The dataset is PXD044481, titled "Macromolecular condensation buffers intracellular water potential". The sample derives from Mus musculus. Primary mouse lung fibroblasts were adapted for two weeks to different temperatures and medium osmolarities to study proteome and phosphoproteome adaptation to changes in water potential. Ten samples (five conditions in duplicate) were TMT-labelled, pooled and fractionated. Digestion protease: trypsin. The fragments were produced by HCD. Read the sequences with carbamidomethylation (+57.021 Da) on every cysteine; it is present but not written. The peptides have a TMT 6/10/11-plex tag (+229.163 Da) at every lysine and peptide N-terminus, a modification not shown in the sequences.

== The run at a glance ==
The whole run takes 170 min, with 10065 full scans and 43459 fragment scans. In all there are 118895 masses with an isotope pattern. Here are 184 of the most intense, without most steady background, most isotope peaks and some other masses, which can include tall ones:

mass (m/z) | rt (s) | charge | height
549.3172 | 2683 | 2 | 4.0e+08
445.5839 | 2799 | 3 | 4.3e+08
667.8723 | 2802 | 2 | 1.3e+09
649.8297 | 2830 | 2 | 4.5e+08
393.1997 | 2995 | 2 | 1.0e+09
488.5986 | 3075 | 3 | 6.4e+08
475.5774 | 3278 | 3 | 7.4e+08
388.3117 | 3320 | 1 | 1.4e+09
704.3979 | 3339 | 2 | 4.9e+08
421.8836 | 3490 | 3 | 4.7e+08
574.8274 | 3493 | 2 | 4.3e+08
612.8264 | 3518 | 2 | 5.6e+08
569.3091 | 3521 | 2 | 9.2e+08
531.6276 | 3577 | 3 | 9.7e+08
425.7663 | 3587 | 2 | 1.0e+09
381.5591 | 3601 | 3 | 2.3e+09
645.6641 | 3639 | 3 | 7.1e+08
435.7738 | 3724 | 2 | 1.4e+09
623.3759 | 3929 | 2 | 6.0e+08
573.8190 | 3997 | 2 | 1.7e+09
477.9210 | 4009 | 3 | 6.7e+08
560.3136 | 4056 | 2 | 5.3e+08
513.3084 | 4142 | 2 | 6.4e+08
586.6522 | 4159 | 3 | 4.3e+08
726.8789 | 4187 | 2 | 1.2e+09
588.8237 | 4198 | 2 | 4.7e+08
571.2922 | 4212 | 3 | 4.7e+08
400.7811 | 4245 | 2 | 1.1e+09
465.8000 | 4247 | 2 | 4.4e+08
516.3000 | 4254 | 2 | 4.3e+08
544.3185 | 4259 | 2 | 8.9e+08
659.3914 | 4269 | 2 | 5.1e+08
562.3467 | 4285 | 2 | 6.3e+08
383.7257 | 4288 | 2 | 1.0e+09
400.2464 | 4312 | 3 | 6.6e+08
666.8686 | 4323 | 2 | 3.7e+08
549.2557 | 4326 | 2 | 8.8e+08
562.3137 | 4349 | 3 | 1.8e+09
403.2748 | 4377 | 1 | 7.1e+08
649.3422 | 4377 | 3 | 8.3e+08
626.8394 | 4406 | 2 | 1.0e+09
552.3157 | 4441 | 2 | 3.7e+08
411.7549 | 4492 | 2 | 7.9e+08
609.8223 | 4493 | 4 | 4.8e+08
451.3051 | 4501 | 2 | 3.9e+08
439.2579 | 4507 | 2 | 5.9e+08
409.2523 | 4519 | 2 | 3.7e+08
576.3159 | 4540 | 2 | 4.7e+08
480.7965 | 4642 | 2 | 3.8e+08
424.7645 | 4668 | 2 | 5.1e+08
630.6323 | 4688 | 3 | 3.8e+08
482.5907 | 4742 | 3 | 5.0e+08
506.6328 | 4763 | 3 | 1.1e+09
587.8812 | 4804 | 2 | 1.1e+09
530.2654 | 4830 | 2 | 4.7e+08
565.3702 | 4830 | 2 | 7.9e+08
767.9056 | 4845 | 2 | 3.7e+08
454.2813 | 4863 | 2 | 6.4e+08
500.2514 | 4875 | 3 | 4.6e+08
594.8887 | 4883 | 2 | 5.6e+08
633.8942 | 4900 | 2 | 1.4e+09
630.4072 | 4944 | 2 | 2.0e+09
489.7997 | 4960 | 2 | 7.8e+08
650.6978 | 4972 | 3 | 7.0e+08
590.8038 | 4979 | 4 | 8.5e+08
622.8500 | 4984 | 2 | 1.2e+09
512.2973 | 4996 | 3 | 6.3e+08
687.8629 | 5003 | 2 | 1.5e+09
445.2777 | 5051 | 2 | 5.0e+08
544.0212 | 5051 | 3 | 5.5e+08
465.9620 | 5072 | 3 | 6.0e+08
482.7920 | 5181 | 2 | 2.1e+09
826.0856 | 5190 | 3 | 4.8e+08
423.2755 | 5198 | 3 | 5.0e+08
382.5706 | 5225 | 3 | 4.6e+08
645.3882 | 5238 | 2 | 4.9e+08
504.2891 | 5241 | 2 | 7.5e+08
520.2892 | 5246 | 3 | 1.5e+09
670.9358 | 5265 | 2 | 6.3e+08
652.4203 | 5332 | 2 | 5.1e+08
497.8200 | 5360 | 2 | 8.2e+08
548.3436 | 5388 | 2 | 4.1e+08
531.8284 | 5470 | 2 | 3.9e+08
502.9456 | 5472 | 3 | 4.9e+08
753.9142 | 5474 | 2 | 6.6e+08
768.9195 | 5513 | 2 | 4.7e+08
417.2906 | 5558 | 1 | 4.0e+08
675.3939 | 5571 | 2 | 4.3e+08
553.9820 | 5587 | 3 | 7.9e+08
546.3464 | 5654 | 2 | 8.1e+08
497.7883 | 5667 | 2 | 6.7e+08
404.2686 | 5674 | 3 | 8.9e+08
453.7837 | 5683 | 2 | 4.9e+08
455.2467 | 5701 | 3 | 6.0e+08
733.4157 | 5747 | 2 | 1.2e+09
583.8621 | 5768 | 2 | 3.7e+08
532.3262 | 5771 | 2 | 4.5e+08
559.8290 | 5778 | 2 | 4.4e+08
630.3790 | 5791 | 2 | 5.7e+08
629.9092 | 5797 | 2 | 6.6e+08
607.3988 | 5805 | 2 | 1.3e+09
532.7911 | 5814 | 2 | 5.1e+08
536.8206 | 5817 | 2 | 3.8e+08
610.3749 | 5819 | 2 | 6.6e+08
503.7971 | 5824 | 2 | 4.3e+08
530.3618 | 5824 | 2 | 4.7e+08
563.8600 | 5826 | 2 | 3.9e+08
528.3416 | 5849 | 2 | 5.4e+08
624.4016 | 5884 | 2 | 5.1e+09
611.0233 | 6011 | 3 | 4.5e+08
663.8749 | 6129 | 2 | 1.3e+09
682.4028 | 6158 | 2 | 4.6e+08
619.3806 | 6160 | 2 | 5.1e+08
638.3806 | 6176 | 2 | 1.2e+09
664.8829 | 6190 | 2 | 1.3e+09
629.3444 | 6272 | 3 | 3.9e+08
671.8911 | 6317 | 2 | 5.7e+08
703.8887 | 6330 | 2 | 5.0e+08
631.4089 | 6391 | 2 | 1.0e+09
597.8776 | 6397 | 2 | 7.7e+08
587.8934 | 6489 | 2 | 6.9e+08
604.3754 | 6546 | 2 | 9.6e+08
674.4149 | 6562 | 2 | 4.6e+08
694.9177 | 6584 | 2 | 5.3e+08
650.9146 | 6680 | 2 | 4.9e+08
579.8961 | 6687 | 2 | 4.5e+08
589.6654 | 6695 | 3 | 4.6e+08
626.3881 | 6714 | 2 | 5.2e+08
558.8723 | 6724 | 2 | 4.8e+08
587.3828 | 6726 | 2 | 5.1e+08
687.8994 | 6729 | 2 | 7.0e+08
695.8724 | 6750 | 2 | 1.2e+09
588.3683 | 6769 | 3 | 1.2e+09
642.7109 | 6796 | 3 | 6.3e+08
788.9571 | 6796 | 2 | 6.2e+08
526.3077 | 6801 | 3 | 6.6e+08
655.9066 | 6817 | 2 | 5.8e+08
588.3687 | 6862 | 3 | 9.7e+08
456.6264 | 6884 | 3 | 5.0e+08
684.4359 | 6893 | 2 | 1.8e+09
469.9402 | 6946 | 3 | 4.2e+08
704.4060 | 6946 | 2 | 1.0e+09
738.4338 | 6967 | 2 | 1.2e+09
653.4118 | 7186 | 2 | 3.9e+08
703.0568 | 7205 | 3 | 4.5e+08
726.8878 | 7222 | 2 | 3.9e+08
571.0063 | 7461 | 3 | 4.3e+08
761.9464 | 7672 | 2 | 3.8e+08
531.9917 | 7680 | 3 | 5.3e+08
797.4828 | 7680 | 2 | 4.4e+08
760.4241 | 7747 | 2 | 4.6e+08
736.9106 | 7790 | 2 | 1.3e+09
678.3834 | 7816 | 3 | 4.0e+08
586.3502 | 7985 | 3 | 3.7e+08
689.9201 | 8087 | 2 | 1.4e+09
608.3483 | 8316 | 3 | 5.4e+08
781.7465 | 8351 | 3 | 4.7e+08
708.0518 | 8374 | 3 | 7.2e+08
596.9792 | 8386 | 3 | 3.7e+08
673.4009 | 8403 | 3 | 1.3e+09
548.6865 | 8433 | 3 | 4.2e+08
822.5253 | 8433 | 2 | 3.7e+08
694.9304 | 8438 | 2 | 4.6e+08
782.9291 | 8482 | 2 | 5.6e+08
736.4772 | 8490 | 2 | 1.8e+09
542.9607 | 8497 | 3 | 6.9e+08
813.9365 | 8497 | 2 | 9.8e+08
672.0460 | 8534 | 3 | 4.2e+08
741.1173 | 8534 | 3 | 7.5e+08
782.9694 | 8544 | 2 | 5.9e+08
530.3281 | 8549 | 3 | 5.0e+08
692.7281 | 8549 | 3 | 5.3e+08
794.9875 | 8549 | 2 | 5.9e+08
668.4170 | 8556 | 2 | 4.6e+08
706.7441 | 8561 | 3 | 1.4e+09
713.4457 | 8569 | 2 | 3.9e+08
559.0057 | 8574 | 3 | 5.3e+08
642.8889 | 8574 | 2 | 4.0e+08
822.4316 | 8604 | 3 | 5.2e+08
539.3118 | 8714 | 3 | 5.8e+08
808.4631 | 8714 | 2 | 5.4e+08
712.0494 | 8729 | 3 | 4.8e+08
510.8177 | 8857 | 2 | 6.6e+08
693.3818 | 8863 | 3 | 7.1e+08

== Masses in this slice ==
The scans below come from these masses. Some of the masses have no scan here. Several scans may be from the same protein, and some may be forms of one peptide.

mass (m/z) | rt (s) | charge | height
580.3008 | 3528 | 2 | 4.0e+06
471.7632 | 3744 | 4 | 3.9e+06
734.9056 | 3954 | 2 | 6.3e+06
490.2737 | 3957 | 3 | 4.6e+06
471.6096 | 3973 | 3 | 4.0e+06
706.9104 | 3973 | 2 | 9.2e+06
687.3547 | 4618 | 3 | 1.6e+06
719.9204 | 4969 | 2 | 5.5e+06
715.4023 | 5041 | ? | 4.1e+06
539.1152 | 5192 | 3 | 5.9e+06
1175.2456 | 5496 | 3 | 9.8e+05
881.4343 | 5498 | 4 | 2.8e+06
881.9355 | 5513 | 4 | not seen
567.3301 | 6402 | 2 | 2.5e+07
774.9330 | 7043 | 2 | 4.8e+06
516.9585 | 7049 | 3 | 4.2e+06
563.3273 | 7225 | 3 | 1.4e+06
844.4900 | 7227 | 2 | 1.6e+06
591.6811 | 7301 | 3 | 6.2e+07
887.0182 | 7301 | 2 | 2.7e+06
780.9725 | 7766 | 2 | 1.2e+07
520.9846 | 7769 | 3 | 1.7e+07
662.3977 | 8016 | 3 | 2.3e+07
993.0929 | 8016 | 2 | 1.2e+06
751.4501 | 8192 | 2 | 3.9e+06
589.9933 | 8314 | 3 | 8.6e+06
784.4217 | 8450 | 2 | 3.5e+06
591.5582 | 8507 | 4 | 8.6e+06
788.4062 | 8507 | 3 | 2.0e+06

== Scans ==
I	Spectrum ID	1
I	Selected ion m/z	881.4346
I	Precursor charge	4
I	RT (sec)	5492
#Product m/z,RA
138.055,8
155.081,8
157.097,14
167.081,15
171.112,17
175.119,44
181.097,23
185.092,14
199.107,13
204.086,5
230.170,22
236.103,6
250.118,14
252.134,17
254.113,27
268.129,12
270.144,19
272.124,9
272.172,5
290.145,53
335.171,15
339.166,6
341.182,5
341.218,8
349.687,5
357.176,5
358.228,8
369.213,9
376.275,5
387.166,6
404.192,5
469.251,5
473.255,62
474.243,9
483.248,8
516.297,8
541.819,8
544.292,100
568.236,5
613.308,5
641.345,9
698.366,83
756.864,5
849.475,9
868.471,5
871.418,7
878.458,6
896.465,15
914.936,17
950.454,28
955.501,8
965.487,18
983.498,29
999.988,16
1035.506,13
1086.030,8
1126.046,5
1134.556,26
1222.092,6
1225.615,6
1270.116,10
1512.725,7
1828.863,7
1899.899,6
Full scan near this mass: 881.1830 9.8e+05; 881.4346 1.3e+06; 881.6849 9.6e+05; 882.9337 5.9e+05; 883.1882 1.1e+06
Top hit: QDAPGPTSPSSPTAVASTQSAEWNKYDDR isolated at M+1, high
Interpreted peaks: {"internal-PG": 155.081, "internal-SP-CO": 157.097, "internal-SP-H2O": 167.081, "internal-AV": 171.112, "y1": 175.119, "internal-PT-H2O": 181.097, "internal-SP": 185.092, "internal-PT": 199.107, "tag ion": 230.170, "internal-PGP": 252.134, "internal-SPS-H2O": 254.113, "internal-PTA": 270.144, "internal-SPS": 272.124, "y2": 290.145, "internal-SPTA": 357.176, "b1": 358.228, "internal-PTAV": 369.213, "y3-H2O": 387.166, "b2": 473.255, "a3": 516.297, "b3": 544.292, "y4": 568.236, "y7 2+": 613.308, "b4": 641.345, "b5": 698.366, "y10 2+": 756.864, "a7": 868.471, "y12 2+": 871.418, "b7-H2O": 878.458, "b7": 896.465, "y13 2+": 914.936, "y14 2+": 950.454, "a8": 955.501, "b8-H2O": 965.487, "b8": 983.498, "y15 2+": 999.988, "y16 2+": 1035.506, "y17 2+": 1086.030, "y18-NH3 2+": 1126.046, "y18 2+": 1134.556, "y7": 1225.615, "y21 2+": 1270.116, "y10": 1512.725, "y13": 1828.863, "y14": 1899.899}

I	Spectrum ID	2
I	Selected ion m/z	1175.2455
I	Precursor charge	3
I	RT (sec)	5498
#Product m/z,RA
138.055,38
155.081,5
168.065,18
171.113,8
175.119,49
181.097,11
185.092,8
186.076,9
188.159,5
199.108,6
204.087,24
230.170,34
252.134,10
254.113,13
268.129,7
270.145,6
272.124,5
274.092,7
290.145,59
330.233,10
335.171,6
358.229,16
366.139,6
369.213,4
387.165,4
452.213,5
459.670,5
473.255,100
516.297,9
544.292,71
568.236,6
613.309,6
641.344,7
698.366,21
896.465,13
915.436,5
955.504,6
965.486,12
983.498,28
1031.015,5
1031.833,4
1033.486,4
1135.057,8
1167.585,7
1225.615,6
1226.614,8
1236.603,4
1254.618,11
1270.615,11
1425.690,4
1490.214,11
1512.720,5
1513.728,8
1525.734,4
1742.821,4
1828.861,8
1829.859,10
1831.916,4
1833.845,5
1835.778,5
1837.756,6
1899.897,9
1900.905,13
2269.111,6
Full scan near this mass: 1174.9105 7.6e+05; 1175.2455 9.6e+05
Top hit: QDAPGPTSPSSPTAVASTQ(+0.98)SAEWNKYDDR isolated at M+1, medium / QDAPGPTSPSSPTAVASTQSAEWNKYDDR isolated at M+2, very low
Interpreted peaks for the leading candidate: {"internal-PG": 155.081, "internal-AV": 171.113, "y1": 175.119, "internal-PT-H2O": 181.097, "internal-SP": 185.092, "internal-PT": 199.108, "tag ion": 230.170, "internal-PGP": 252.134, "internal-SPS-H2O": 254.113, "internal-PTA": 270.145, "internal-SPS": 272.124, "y2": 290.145, "a1": 330.233, "b1": 358.229, "internal-PTAV": 369.213, "y3-H2O": 387.165, "b2": 473.255, "a3": 516.297, "b3": 544.292, "y4": 568.236, "y7 2+": 613.309, "b4": 641.344, "b5": 698.366, "b7": 896.465, "y13 2+": 915.436, "a8": 955.504, "b8-H2O": 965.486, "b8": 983.498, "y18 2+": 1135.057, "b10": 1167.585, "y7": 1225.615, "a11": 1226.614, "b11-H2O": 1236.603, "b11": 1254.618, "y21 2+": 1270.615, "y9": 1425.690, "y26 2+": 1490.214, "y10": 1512.720, "y10 isotope": 1513.728, "y27 2+": 1525.734, "y12": 1742.821, "y13": 1829.859, "y14": 1900.905, "y18": 2269.111}

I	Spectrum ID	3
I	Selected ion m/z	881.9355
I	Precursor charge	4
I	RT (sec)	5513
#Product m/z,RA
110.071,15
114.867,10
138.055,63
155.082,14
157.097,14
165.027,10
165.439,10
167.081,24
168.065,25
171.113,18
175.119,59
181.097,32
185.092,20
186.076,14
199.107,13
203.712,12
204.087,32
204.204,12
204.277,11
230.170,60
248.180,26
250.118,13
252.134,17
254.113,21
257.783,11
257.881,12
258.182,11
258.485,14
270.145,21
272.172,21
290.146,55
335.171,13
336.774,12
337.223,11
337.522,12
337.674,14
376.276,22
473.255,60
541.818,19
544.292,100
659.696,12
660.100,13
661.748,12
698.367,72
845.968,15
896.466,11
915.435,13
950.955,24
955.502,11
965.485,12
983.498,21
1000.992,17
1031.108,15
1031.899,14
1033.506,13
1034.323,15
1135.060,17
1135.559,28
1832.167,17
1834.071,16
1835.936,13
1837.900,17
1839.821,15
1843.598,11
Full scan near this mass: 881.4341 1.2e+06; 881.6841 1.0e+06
Top hit: QDAPGPTSPSSPTAVASTQSAEWNKYDDR isolated at M+3, low / QDAPGPTSPSSPTAVASTQSAEWN(+0.98)KYDDR isolated at M+2, very low / QDAPGPTSPSSPTAVASTQ(+0.98)SAEWNKYDDR isolated at M+2, very low
Interpreted peaks for the leading candidate: {"y1": 175.119, "tag ion": 230.170, "internal-PGP": 252.134, "internal-PTA": 270.145, "y2": 290.146, "b2": 473.255, "b3": 544.292, "b5": 698.367, "b7": 896.466, "a8": 955.502, "b8-H2O": 965.485, "b8": 983.498}

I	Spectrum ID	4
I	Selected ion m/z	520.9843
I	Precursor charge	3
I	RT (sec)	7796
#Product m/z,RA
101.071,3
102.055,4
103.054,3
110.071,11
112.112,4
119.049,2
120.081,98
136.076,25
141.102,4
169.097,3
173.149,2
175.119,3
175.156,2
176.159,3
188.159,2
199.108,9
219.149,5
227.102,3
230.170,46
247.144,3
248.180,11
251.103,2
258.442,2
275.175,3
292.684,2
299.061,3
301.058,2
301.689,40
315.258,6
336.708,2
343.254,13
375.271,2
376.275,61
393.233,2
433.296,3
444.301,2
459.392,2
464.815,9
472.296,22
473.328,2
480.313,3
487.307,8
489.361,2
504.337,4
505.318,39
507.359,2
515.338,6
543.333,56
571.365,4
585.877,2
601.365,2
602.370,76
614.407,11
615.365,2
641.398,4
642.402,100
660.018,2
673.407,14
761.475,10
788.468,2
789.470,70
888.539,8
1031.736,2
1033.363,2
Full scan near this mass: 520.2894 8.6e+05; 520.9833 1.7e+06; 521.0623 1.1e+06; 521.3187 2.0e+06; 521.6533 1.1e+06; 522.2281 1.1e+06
Top hit: LEAVFVAPEK, high
Interpreted peaks: {"Imm-E": 102.055, "Imm-F": 120.081, "internal-AP-CO": 141.102, "internal-AP": 169.097, "internal-PE-CO": 199.108, "internal-VF-CO": 219.149, "internal-PE": 227.102, "tag ion": 230.170, "internal-VF": 247.144, "y3-H2O 2+": 292.684, "y3 2+": 301.689, "a1": 315.258, "b1": 343.254, "y1": 376.275, "a2": 444.301, "b2": 472.296, "y2-H2O": 487.307, "y2": 505.318, "a3": 515.338, "b3": 543.333, "y3": 602.370, "a4": 614.407, "b4": 642.402, "y4": 673.407, "a5": 761.475, "b5": 789.470, "b6": 888.539}

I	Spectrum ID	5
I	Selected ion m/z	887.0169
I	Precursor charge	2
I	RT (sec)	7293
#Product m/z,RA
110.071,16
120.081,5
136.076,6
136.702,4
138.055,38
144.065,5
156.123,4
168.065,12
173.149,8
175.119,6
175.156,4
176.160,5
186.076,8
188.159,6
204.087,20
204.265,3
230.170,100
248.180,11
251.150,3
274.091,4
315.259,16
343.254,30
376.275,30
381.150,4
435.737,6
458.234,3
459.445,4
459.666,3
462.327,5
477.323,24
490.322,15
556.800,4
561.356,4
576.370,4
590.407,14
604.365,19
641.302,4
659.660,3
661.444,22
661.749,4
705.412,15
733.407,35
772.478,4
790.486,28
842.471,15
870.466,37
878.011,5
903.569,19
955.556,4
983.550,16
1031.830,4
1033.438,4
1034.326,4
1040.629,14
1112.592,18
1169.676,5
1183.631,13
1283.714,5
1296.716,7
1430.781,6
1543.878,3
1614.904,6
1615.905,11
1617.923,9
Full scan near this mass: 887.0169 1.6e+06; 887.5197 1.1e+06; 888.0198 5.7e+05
Top hit: LFNEHIEALTK, high
Interpreted peaks: {"Imm-H": 110.071, "Imm-F": 120.081, "tag ion": 230.170, "internal-HI": 251.150, "a1": 315.259, "b1": 343.254, "y1": 376.275, "internal-NEH": 381.150, "b5 2+": 435.737, "a2": 462.327, "y2": 477.323, "b2": 490.322, "b7 2+": 556.800, "a3": 576.370, "y3": 590.407, "b3": 604.365, "y4": 661.444, "a4": 705.412, "b4": 733.407, "y5-H2O": 772.478, "y5": 790.486, "a5": 842.471, "b5": 870.466, "precursor-H2O 2+": 878.011, "y6": 903.569, "a6": 955.556, "b6": 983.550, "y7": 1040.629, "b7": 1112.592, "y8": 1169.676, "b8": 1183.631, "y9": 1283.714, "b9": 1296.716, "y10": 1430.781}

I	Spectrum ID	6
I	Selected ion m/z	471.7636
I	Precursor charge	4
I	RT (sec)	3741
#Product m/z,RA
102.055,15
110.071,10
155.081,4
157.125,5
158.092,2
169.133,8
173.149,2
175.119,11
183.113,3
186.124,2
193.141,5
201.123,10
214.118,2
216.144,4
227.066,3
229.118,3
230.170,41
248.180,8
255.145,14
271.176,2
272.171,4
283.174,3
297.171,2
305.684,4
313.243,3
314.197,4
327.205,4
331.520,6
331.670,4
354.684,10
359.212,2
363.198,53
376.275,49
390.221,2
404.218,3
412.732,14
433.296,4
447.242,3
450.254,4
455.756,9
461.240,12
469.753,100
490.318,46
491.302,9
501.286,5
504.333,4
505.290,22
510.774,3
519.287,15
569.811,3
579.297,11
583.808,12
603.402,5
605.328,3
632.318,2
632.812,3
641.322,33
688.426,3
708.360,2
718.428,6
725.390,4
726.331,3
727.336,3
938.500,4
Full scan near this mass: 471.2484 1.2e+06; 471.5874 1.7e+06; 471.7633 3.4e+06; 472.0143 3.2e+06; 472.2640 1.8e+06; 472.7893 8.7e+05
Top hit: RSHDVNVEDLNK, high
Interpreted peaks: {"Imm-E": 102.055, "Imm-H": 110.071, "internal-VN-CO": 186.124, "internal-VE-CO": 201.123, "internal-VN": 214.118, "internal-VE": 229.118, "tag ion": 230.170, "b3-NH3 2+": 297.171, "b3 2+": 305.684, "b4-NH3 2+": 354.684, "b4 2+": 363.198, "y1": 376.275, "b5-NH3 2+": 404.218, "b5 2+": 412.732, "b6-NH3 2+": 461.240, "b6 2+": 469.753, "y2": 490.318, "b7-NH3 2+": 510.774, "b7 2+": 519.287, "b8 2+": 583.808, "y3": 603.402, "b9-H2O 2+": 632.318, "b9-NH3 2+": 632.812, "b9 2+": 641.322, "b4-NH3": 708.360, "y4": 718.428, "b4": 725.390, "b6": 938.500}

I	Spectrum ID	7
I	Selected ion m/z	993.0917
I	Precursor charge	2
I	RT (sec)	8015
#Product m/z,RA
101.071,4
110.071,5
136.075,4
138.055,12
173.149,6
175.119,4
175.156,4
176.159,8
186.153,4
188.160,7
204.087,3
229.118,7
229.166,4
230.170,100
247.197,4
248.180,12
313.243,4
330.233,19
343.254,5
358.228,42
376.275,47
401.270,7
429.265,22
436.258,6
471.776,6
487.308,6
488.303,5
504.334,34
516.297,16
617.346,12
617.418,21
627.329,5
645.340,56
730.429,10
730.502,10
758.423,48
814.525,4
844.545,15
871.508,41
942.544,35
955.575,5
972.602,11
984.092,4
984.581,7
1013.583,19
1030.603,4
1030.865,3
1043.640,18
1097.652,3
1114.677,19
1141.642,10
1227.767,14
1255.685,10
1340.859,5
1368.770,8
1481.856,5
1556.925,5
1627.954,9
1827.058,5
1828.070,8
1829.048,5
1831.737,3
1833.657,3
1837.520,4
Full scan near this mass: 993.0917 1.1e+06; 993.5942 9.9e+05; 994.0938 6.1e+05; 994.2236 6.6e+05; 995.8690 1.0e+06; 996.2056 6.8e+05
Top hit: QASEILAAQNLLQK, high
Interpreted peaks: {"Imm-Q": 101.071, "tag ion": 230.170, "a1": 330.233, "b1": 358.228, "y1": 376.275, "a2": 401.270, "b2": 429.265, "y2-NH3": 487.308, "a3": 488.303, "y2": 504.334, "b3": 516.297, "a4": 617.346, "y3": 617.418, "b4-H2O": 627.329, "b4": 645.340, "a5": 730.429, "y4": 730.502, "b5": 758.423, "y5": 844.545, "b6": 871.508, "b7": 942.544, "y6-NH3": 955.575, "y6": 972.602, "precursor-H2O 2+": 984.092, "precursor-NH3 2+": 984.581, "b8": 1013.583, "y7": 1043.640, "y8-NH3": 1097.652, "y8": 1114.677, "b9": 1141.642, "y9": 1227.767, "b10": 1255.685, "b11": 1368.770, "b12": 1481.856, "y12": 1556.925, "y13": 1627.954}

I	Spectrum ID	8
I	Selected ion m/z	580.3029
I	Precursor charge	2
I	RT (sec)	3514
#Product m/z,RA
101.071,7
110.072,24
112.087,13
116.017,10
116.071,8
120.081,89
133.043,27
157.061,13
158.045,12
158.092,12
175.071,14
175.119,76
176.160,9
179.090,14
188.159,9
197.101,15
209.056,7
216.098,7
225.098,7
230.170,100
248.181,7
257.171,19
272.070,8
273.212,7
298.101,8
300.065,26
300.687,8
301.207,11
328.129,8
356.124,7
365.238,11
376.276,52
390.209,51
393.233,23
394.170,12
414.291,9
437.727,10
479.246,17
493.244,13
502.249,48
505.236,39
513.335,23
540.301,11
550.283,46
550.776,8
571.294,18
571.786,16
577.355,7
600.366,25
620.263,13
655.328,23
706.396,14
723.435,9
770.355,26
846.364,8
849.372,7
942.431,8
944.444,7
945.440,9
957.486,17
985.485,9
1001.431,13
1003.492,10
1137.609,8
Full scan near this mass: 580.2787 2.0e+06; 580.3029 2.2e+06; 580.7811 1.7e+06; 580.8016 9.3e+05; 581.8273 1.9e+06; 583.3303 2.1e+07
Top hit: no reliable match

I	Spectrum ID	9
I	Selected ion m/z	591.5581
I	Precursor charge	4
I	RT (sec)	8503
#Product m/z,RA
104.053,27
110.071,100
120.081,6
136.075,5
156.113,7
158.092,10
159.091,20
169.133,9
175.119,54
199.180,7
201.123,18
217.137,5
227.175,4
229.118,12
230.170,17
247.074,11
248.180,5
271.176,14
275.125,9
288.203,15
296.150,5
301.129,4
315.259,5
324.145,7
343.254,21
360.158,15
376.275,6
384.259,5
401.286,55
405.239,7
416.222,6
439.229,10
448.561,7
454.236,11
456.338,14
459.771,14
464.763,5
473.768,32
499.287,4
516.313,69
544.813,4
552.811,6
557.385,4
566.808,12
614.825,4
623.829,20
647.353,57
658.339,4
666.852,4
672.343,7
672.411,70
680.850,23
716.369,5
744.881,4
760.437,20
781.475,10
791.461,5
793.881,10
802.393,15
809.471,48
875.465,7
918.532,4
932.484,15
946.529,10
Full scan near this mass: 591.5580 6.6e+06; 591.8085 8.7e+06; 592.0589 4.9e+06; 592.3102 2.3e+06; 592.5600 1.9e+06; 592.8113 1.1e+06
Top hit: LITDHHWNNAGDLMDLIR, high
Interpreted peaks: {"Imm-M": 104.053, "Imm-H": 110.071, "y1-NH3": 158.092, "Imm-W": 159.091, "y1": 175.119, "internal-LI-CO": 199.180, "internal-DL-CO": 201.123, "internal-LI": 227.175, "internal-DL": 229.118, "tag ion": 230.170, "internal-MD": 247.074, "y2-NH3": 271.176, "internal-HH": 275.125, "y2": 288.203, "internal-HW-CO": 296.150, "internal-WN": 301.129, "a1": 315.259, "internal-HW": 324.145, "b1": 343.254, "internal-DLM": 360.158, "y3-NH3": 384.259, "y3": 401.286, "b5 2+": 405.239, "b8 3+": 416.222, "b9 3+": 454.236, "b2": 456.338, "b6-H2O 2+": 464.763, "b6 2+": 473.768, "y4-NH3": 499.287, "y4": 516.313, "b3": 557.385, "b7 2+": 566.808, "b8-H2O 2+": 614.825, "b8 2+": 623.829, "y5": 647.353, "b9-NH3 2+": 672.343, "b4": 672.411, "b9 2+": 680.850, "b10 2+": 716.369, "b11 2+": 744.881, "y6": 760.437, "a5": 781.475, "b5-H2O": 791.461, "b12-NH3 2+": 793.881, "b12 2+": 802.393, "b5": 809.471, "y7": 875.465, "a6": 918.532, "y8": 932.484, "b6": 946.529}

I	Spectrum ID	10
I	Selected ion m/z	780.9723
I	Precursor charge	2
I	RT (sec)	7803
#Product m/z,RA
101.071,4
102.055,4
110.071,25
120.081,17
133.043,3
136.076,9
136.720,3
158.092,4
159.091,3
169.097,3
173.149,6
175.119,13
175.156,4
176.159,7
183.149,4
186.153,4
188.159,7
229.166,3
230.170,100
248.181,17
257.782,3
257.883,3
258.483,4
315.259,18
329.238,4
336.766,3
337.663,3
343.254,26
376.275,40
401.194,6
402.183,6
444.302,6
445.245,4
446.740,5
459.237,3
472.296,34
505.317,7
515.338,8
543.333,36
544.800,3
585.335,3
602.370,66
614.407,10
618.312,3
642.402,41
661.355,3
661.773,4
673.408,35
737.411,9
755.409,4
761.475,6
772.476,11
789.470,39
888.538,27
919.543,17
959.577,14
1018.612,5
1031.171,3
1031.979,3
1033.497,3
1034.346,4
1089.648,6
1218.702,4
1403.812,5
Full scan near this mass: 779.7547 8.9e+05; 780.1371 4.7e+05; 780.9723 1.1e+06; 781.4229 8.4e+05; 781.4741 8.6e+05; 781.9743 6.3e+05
Same neutral mass as scan 4, at another charge and at about the same time. Shared peaks include scan 4's b3, b4, b5, b6, y1, y2, y3 and y4.
Top hit: LEAVFVAPEK, high
Interpreted peaks: {"Imm-E": 102.055, "Imm-F": 120.081, "internal-AP": 169.097, "tag ion": 230.170, "a1": 315.259, "b1": 343.254, "y1": 376.275, "a2": 444.302, "b2": 472.296, "y2": 505.317, "a3": 515.338, "b3": 543.333, "y3": 602.370, "a4": 614.407, "b4": 642.402, "y4": 673.408, "a5": 761.475, "y5": 772.476, "b5": 789.470, "b6": 888.538, "y6": 919.543, "b7": 959.577, "y7": 1018.612, "y8": 1089.648, "y9": 1218.702}

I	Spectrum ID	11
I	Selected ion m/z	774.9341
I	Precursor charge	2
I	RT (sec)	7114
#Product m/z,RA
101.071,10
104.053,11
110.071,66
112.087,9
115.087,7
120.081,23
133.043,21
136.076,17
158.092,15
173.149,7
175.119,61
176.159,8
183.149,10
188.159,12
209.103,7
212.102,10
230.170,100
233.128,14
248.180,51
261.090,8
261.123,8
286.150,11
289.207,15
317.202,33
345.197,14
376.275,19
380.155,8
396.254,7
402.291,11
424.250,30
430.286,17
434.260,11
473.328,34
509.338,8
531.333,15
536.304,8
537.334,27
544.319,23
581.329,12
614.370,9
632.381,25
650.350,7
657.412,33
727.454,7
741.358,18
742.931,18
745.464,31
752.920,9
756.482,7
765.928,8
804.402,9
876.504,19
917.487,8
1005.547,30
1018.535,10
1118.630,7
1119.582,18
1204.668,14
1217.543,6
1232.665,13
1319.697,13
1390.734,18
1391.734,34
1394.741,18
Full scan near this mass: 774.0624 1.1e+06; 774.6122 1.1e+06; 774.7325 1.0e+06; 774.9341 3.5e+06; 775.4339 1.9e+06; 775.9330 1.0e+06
Top hit: SLTTIMELQQR, high
Interpreted peaks: {"Imm-Q": 101.071, "Imm-M": 104.053, "Imm-R-NH3": 112.087, "y1-NH3": 158.092, "y1": 175.119, "tag ion": 230.170, "y2-NH3": 286.150, "a1": 289.207, "b1": 317.202, "a2": 402.291, "b2": 430.286, "b3": 531.333, "y4": 544.319, "b4-H2O": 614.370, "b4": 632.381, "b5-H2O": 727.454, "b5": 745.464, "precursor-H2O 2+": 765.928, "y6": 804.402, "b6": 876.504, "y7": 917.487, "b7": 1005.547, "y8": 1018.535, "b8": 1118.630, "y9": 1119.582, "y10": 1232.665}

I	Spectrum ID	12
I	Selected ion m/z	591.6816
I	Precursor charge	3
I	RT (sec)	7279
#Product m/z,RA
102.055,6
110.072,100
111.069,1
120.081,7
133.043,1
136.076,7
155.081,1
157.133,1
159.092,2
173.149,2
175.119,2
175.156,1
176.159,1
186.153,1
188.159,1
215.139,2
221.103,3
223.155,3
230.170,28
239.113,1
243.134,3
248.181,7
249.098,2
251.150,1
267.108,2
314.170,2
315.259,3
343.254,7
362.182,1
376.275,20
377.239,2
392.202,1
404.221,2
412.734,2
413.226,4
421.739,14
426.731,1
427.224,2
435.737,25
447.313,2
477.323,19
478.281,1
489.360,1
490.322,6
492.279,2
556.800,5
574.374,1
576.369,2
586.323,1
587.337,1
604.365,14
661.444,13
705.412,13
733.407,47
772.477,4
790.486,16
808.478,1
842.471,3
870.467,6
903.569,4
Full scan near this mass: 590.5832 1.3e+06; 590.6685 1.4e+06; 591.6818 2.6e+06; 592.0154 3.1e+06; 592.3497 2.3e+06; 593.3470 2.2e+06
Same neutral mass as scan 5, in a different charge state and at about the same time. The peaks in common include scan 5's b5, b5 2+, b7 2+, y1, y2, y4, y5 and y6.
Top hit: LFNEHIEALTK, high
Interpreted peaks: {"Imm-E": 102.055, "Imm-H": 110.072, "Imm-F": 120.081, "internal-LT": 215.139, "internal-HI-CO": 223.155, "tag ion": 230.170, "internal-EH-CO": 239.113, "internal-IE": 243.134, "internal-EH-H2O": 249.098, "internal-HI": 251.150, "internal-EH": 267.108, "internal-IEA": 314.170, "a1": 315.259, "b1": 343.254, "y1": 376.275, "b5-H2O 2+": 426.731, "b5-NH3 2+": 427.224, "b5 2+": 435.737, "y2": 477.323, "b2": 490.322, "b6 2+": 492.279, "b7 2+": 556.800, "a3": 576.369, "b3-NH3": 587.337, "b3": 604.365, "y4": 661.444, "a4": 705.412, "b4": 733.407, "y5-H2O": 772.477, "y5": 790.486, "a5": 842.471, "b5": 870.467, "y6": 903.569}

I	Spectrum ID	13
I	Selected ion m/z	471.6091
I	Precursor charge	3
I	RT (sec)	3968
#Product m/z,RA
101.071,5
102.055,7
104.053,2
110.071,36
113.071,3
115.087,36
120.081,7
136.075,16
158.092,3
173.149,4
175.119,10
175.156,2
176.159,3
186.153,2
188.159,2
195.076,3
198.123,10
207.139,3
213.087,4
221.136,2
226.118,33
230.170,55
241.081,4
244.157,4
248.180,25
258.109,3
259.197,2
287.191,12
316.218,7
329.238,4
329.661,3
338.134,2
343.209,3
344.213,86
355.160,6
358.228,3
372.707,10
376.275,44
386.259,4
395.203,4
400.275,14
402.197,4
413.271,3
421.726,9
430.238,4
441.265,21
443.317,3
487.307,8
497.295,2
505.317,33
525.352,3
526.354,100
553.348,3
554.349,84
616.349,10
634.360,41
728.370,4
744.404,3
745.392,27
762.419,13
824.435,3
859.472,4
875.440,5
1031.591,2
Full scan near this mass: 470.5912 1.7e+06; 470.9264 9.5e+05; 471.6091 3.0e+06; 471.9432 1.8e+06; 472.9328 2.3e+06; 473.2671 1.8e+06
Top hit: GGPLPQEEK, high
Interpreted peaks: {"Imm-Q": 101.071, "Imm-E": 102.055, "internal-PQ-CO": 198.123, "internal-PQ": 226.118, "tag ion": 230.170, "y2-H2O 2+": 244.157, "internal-QE": 258.109, "a1": 259.197, "b1": 287.191, "a2": 316.218, "b2": 344.213, "internal-PQE": 355.160, "y4-H2O 2+": 372.707, "y1": 376.275, "a3": 413.271, "y5-NH3 2+": 421.726, "y5 2+": 430.238, "b3": 441.265, "y2-H2O": 487.307, "y2": 505.317, "a4": 526.354, "b4": 554.349, "y3-H2O": 616.349, "y3": 634.360, "y4-H2O": 744.404, "y4-NH3": 745.392, "y4": 762.419, "y5": 859.472}

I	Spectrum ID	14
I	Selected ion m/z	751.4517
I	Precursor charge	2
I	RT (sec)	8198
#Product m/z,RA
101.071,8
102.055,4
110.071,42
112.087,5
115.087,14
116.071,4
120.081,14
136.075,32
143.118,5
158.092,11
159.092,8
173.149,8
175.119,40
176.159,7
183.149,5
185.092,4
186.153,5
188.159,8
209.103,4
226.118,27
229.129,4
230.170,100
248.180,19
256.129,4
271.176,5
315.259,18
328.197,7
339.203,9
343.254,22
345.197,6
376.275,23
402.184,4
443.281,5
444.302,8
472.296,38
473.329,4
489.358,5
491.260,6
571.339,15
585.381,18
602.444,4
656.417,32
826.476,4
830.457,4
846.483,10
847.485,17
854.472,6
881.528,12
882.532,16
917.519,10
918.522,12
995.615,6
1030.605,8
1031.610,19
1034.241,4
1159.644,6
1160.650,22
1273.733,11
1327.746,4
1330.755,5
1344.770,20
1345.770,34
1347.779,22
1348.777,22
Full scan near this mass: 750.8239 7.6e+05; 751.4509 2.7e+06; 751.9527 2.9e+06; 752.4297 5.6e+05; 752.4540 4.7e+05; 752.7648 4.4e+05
Top hit: LEIAPQIYGLR, high
Interpreted peaks: {"Imm-Q": 101.071, "Imm-E": 102.055, "Imm-R-NH3": 112.087, "Imm-Y": 136.075, "y1-NH3": 158.092, "y1": 175.119, "tag ion": 230.170, "y2-NH3": 271.176, "a1": 315.259, "y3-NH3": 328.197, "internal-PQI": 339.203, "b1": 343.254, "a2": 444.302, "b2": 472.296, "y4-NH3": 491.260, "b3": 585.381, "b4": 656.417, "y7": 846.483, "b6": 881.528, "y8": 917.519, "y9": 1030.605, "y10": 1159.644}

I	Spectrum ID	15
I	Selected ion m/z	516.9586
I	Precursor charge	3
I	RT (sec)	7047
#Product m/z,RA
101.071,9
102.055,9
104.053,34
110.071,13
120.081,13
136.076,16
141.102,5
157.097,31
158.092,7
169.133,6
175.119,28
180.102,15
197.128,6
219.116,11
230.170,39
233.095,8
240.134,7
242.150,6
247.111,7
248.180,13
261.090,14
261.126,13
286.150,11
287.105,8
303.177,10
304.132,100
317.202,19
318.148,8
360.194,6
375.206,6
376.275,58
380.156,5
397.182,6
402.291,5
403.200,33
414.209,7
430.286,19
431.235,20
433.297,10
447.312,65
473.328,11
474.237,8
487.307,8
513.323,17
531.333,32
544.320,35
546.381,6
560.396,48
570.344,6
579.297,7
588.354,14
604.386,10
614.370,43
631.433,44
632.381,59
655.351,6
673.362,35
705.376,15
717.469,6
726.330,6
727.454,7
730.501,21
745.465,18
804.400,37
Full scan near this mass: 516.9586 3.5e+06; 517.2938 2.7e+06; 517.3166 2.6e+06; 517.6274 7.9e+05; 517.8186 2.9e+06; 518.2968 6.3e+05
Same neutral mass as scan 11, at another charge. The peaks in common include scan 11's b1, b2, b3, b4, b5, y1, y4 and y6.
Top hit: SLTTIMELQQR, high
Interpreted peaks: {"Imm-Q": 101.071, "Imm-E": 102.055, "Imm-M": 104.053, "y1-NH3": 158.092, "y1": 175.119, "tag ion": 230.170, "y2-NH3": 286.150, "y2": 303.177, "b1": 317.202, "a2": 402.291, "y3-NH3": 414.209, "b2": 430.286, "y3": 431.235, "b3-H2O": 513.323, "b3": 531.333, "y4": 544.320, "a4": 604.386, "b4-H2O": 614.370, "b4": 632.381, "y5-H2O": 655.351, "y5": 673.362, "a5": 717.469, "b5-H2O": 727.454, "b5": 745.465, "y6": 804.400}

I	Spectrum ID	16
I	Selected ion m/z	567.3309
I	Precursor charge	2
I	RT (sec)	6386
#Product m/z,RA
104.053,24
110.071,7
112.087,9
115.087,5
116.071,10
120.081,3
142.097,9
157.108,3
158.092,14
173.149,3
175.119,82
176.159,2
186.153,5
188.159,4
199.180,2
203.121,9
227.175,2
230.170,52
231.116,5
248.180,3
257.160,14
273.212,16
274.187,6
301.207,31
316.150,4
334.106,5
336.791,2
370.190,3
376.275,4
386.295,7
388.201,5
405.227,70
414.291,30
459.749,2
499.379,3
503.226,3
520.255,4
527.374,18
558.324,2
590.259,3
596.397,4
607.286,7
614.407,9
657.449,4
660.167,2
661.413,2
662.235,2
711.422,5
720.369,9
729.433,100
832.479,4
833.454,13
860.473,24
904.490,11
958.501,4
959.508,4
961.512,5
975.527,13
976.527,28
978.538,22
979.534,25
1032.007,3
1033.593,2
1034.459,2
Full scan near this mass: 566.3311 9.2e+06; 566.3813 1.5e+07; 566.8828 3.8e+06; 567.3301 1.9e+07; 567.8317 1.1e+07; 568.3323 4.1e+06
Top hit: ALLSDMVR, high
Interpreted peaks: {"Imm-M": 104.053, "Imm-R-NH3": 112.087, "y1-H2O": 157.108, "y1-NH3": 158.092, "y1": 175.119, "internal-LL-CO": 199.180, "internal-MV-CO": 203.121, "internal-LL": 227.175, "tag ion": 230.170, "internal-MV": 231.116, "y2-NH3": 257.160, "a1": 273.212, "y2": 274.187, "b1": 301.207, "internal-LSD": 316.150, "internal-SDM": 334.106, "a2": 386.295, "y3-NH3": 388.201, "y3": 405.227, "b2": 414.291, "a3": 499.379, "y4-NH3": 503.226, "y4": 520.255, "b3": 527.374, "precursor-H2O 2+": 558.324, "y5-NH3": 590.259, "b4-H2O": 596.397, "y5": 607.286, "b4": 614.407, "b5-H2O": 711.422, "y6": 720.369, "b5": 729.433, "a6": 832.479, "y7": 833.454, "b6": 860.473}

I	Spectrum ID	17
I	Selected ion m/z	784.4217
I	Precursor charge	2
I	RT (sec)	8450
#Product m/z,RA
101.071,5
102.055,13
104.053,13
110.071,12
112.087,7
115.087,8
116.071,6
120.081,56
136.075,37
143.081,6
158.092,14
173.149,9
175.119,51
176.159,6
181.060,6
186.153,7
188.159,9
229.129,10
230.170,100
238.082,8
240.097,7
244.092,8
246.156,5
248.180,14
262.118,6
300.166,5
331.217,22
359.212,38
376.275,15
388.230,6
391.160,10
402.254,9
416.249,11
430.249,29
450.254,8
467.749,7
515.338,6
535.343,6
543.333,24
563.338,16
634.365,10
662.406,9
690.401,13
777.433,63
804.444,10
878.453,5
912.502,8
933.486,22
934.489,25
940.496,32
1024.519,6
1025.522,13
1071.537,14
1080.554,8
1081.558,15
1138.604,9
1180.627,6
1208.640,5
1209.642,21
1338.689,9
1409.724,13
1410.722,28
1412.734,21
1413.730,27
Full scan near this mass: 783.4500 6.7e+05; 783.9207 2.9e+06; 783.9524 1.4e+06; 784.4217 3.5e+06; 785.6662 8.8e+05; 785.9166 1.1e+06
Top hit: EALFNEFVAAAR isolated at M+1, fairly high
Interpreted peaks: {"Imm-E": 102.055, "Imm-R-NH3": 112.087, "Imm-F": 120.081, "y1-NH3": 158.092, "y1": 175.119, "y2-NH3": 229.129, "tag ion": 230.170, "y2": 246.156, "y3-NH3": 300.166, "a1": 331.217, "b1": 359.212, "y4": 388.230, "internal-FNE": 391.160, "a2": 402.254, "b2": 430.249, "a3": 515.338, "b3": 543.333, "y6": 634.365, "a4": 662.406, "b4": 690.401, "b5": 804.444, "b6": 933.486, "b6 isotope": 934.489, "y9": 1024.519, "y9 isotope": 1025.522, "b7": 1080.554, "b7 isotope": 1081.558, "y11": 1208.640, "y11 isotope": 1209.642}

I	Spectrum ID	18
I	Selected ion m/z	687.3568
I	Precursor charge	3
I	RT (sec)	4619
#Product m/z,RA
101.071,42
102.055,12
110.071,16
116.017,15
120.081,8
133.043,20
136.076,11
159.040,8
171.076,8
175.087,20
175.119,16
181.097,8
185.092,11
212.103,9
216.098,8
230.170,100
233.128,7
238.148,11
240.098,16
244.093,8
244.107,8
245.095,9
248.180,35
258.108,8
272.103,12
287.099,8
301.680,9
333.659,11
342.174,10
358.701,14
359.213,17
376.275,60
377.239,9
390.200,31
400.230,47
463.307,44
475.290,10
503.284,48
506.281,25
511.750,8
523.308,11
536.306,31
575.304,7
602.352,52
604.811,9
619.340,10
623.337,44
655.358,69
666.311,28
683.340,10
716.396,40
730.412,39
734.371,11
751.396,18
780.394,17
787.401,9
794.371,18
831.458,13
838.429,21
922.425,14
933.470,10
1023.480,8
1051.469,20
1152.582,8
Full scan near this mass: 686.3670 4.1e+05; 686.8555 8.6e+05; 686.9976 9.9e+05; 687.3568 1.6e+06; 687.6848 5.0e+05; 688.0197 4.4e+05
Top hit: no confident match
Some peaks fit a peptide that may have been co-isolated: EFCQQEVEPM(+15.99)CK (3+, m/z 686.99): y1 376.275, b2 506.281, y2 536.306, b3 666.311, y3 683.340, y4 780.394, b4 794.371, b5 922.425, b6 1051.469

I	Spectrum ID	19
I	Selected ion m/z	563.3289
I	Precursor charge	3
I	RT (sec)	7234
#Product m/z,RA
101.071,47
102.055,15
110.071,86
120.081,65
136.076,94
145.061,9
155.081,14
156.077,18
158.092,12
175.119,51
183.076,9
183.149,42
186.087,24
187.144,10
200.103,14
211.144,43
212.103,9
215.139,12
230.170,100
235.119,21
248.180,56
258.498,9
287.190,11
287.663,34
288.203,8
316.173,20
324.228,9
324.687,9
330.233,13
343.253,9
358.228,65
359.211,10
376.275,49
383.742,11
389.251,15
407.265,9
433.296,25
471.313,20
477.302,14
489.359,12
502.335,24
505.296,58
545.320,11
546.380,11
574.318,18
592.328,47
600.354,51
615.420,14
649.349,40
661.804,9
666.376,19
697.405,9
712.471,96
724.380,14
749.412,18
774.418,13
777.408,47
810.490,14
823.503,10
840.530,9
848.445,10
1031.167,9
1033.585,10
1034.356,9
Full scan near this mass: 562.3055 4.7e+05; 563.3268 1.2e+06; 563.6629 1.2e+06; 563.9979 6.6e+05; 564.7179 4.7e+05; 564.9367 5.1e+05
Top hit: GAFSGQAQPLLTLR, high
Interpreted peaks: {"Imm-Q": 101.071, "Imm-F": 120.081, "y1-NH3": 158.092, "y1": 175.119, "tag ion": 230.170, "b1": 287.190, "y2": 288.203, "internal-PLL": 324.228, "a2": 330.233, "b2": 358.228, "y3": 389.251, "a3": 477.302, "y4": 502.335, "b3": 505.296, "b4-H2O": 574.318, "b4": 592.328, "y5": 615.420, "b5": 649.349, "y6": 712.471, "a6": 749.412, "b6": 777.408, "y7-NH3": 823.503, "y7": 840.530, "b7": 848.445}

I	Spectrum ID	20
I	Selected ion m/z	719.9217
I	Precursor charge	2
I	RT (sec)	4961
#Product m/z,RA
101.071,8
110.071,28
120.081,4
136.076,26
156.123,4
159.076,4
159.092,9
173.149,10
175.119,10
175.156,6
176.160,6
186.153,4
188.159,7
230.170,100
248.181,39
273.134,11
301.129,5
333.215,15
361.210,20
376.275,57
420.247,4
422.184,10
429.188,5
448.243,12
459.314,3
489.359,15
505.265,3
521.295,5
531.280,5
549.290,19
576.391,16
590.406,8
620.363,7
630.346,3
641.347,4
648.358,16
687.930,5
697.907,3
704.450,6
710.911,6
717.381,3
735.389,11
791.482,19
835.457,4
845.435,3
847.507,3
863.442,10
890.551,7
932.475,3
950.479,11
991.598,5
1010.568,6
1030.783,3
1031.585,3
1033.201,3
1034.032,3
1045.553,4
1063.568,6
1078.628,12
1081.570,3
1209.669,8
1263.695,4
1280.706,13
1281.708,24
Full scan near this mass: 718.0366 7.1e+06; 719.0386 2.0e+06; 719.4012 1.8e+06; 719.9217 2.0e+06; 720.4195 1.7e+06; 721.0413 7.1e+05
Top hit: MSTVSQSLK, high
Interpreted peaks: {"Imm-Q": 101.071, "tag ion": 230.170, "a1": 333.215, "b1": 361.210, "y1": 376.275, "a2": 420.247, "b2": 448.243, "y2": 489.359, "a3": 521.295, "b3-H2O": 531.280, "b3": 549.290, "y3": 576.391, "a4": 620.363, "b4-H2O": 630.346, "b4": 648.358, "y4": 704.450, "precursor-H2O 2+": 710.911, "b5-H2O": 717.381, "b5": 735.389, "y5": 791.482, "a6": 835.457, "b6-H2O": 845.435, "b6": 863.442, "y6": 890.551, "b7-H2O": 932.475, "b7": 950.479, "y7": 991.598, "b8-H2O": 1045.553, "b8": 1063.568, "y8": 1078.628}

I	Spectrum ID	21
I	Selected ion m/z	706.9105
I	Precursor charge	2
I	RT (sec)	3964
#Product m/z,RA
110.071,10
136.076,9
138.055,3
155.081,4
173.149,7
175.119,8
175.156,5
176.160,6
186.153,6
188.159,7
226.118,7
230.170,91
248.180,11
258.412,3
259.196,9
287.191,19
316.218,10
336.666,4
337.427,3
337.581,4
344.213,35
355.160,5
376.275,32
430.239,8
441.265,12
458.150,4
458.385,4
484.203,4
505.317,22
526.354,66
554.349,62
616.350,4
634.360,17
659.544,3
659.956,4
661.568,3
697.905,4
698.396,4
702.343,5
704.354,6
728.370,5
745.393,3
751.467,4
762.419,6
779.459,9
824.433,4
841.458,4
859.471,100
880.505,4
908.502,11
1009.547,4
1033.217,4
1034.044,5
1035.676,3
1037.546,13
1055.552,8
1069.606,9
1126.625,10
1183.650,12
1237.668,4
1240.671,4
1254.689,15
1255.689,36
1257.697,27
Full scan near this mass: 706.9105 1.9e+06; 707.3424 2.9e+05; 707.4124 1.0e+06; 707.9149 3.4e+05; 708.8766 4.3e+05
The same neutral mass as scan 13, at another charge and at about the same time. Shared peaks include that scan's b3, b4, y1, y2, y3, y4, y5 and y5 2+.
Top hit: GGPLPQEEK, high
Interpreted peaks: {"internal-GP": 155.081, "internal-PQ": 226.118, "tag ion": 230.170, "a1": 259.196, "b1": 287.191, "a2": 316.218, "b2": 344.213, "internal-PQE": 355.160, "y1": 376.275, "y5 2+": 430.239, "b3": 441.265, "internal-PQEE": 484.203, "y2": 505.317, "a4": 526.354, "b4": 554.349, "y3-H2O": 616.350, "y3": 634.360, "precursor-H2O 2+": 697.905, "precursor-NH3 2+": 698.396, "y4-NH3": 745.393, "a6": 751.467, "y4": 762.419, "b6": 779.459, "y5-H2O": 841.458, "y5": 859.471, "a7": 880.505, "b7": 908.502, "a8": 1009.547, "b8": 1037.546, "y7": 1069.606, "y8": 1126.625}

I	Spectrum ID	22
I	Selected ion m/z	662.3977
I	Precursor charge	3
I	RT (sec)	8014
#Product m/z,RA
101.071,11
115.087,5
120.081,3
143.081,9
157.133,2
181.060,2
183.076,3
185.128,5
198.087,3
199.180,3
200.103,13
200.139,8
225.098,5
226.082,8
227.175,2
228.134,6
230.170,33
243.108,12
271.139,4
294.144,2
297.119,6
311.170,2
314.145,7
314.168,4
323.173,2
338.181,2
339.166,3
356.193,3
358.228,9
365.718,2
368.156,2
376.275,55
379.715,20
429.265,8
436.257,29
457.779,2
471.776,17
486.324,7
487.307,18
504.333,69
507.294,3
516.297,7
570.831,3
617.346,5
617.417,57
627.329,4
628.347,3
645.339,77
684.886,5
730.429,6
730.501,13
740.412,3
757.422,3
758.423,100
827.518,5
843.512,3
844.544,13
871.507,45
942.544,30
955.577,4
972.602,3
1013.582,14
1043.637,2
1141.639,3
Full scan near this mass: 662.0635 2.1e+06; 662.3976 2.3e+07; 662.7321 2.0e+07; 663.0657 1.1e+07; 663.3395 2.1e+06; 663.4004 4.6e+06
Same neutral mass as scan 7, in a different charge state and at about the same time. The peaks in common include that scan's b9, y1, y2, y3, y4, y5, y6 and y7.
Top hit: QASEILAAQNLLQK, high
Interpreted peaks: {"Imm-Q": 101.071, "internal-AA-CO": 115.087, "internal-AA": 143.081, "internal-LA-CO": 157.133, "internal-LA": 185.128, "internal-IL-CO": 199.180, "internal-AQ": 200.103, "internal-NL-CO": 200.139, "internal-IL": 227.175, "internal-NL": 228.134, "tag ion": 230.170, "internal-QN": 243.108, "internal-AAQ": 271.139, "internal-AQN": 314.145, "internal-QNL": 356.193, "b1": 358.228, "y1": 376.275, "b2": 429.265, "y2-H2O": 486.324, "y2-NH3": 487.307, "y2": 504.333, "b3": 516.297, "a4": 617.346, "y3": 617.417, "b4-H2O": 627.329, "b4": 645.339, "a5": 730.429, "y4": 730.501, "b5-H2O": 740.412, "b5": 758.423, "y5-NH3": 827.518, "a6": 843.512, "y5": 844.544, "b6": 871.507, "b7": 942.544, "y6-NH3": 955.577, "y6": 972.602, "b8": 1013.582, "y7": 1043.637, "b9": 1141.639}

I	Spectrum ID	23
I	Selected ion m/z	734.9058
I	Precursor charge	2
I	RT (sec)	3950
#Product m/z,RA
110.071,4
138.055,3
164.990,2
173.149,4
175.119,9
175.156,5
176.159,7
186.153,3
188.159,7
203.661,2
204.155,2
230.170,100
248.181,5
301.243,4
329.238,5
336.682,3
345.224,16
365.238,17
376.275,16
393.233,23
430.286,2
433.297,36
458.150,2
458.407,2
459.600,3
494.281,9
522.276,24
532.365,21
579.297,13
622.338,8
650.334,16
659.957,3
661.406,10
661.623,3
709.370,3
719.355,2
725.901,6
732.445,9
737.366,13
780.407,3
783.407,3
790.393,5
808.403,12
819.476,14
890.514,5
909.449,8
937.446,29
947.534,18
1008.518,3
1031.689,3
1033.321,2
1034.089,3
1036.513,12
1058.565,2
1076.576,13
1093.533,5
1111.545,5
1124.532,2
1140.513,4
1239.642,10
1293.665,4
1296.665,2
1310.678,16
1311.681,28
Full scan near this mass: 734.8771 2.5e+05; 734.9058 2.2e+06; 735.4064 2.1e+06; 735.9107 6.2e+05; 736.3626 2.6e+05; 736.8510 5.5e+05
Top hit: YEGASAEVGK, high
Interpreted peaks: {"tag ion": 230.170, "a1": 365.238, "y1": 376.275, "b1": 393.233, "y2": 433.297, "a2": 494.281, "b2": 522.276, "y3": 532.365, "b3": 579.297, "a4": 622.338, "b4": 650.334, "y4": 661.406, "a5": 709.370, "b5-H2O": 719.355, "precursor-H2O 2+": 725.901, "y5": 732.445, "b5": 737.366, "a6": 780.407, "b6-H2O": 790.393, "b6": 808.403, "y6": 819.476, "y7": 890.514, "a7": 909.449, "b7": 937.446, "y8": 947.534, "a8": 1008.518, "b8": 1036.513, "y9-H2O": 1058.565, "y9": 1076.576, "b9": 1093.533}

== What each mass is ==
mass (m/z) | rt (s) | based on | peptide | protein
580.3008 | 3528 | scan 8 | no label | -
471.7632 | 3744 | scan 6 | RSHDVNVEDLNK | Uaca
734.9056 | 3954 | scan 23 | YEGASAEVGK | Uaca
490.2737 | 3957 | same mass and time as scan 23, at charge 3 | YEGASAEVGK | Uaca
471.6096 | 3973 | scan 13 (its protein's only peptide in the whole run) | GGPLPQEEK | Wdr33 (rests on one peptide)
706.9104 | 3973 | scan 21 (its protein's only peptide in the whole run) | GGPLPQEEK | Wdr33 (rests on one peptide)
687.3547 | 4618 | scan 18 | no label | -
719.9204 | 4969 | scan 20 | MSTVSQSLK | Uaca
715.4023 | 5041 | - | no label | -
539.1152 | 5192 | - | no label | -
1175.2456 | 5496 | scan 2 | QDAPGPTSPSSPTAVASTQ(+0.98)SAEWNKYDDR isolated at M+1 (uncertain) | Uaca
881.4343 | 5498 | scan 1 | QDAPGPTSPSSPTAVASTQSAEWNKYDDR isolated at M+1 | Uaca
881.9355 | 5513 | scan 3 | QDAPGPTSPSSPTAVASTQSAEWNKYDDR isolated at M+3 (uncertain) | Uaca
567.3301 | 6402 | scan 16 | ALLSDMVR | Tcerg1
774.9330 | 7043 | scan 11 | SLTTIMELQQR | Uaca
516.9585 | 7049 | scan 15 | SLTTIMELQQR | Uaca
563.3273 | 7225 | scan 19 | GAFSGQAQPLLTLR | Tbc1d5
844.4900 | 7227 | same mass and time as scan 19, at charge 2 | GAFSGQAQPLLTLR | Tbc1d5
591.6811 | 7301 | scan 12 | LFNEHIEALTK | Tcerg1
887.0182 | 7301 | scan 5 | LFNEHIEALTK | Tcerg1
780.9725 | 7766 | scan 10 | LEAVFVAPEK | Uaca
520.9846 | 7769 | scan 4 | LEAVFVAPEK | Uaca
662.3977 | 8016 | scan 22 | QASEILAAQNLLQK | Uaca
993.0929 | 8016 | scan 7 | QASEILAAQNLLQK | Uaca
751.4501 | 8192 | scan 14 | LEIAPQIYGLR | Tbc1d5
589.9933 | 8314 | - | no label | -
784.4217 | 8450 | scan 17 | EALFNEFVAAAR isolated at M+1 | Tcerg1
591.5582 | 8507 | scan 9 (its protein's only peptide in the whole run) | LITDHHWNNAGDLMDLIR | Eif2b2 (rests on one peptide)
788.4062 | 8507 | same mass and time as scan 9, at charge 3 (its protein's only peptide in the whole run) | LITDHHWNNAGDLMDLIR | Eif2b2 (rests on one peptide)

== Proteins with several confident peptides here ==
- Scans 1, 2, 3, 4, 6, 7, 10, 11, 15, 20, 22 and 23: 7 peptides of Uveal autoantigen with coiled-coil domains and ankyrin repeats (Uaca, Q8CGB3). These scans cover residues 11-39, 558-567, 757-768, 801-810, 934-942, 1098-1111 and 1291-1301 of its 1411 residues.
- Scans 5, 12, 16 and 17: 3 peptides of Transcription elongation regulator 1 (Tcerg1, Q8CGF7). These scans cover residues 772-783, 907-914 and 947-957 of its 1100 residues.
- Scans 14 and 19: 2 peptides of TBC1 domain family member 5 (Tbc1d5, Q80XQ2). These scans cover residues 323-333 and 747-760 of its 815 residues.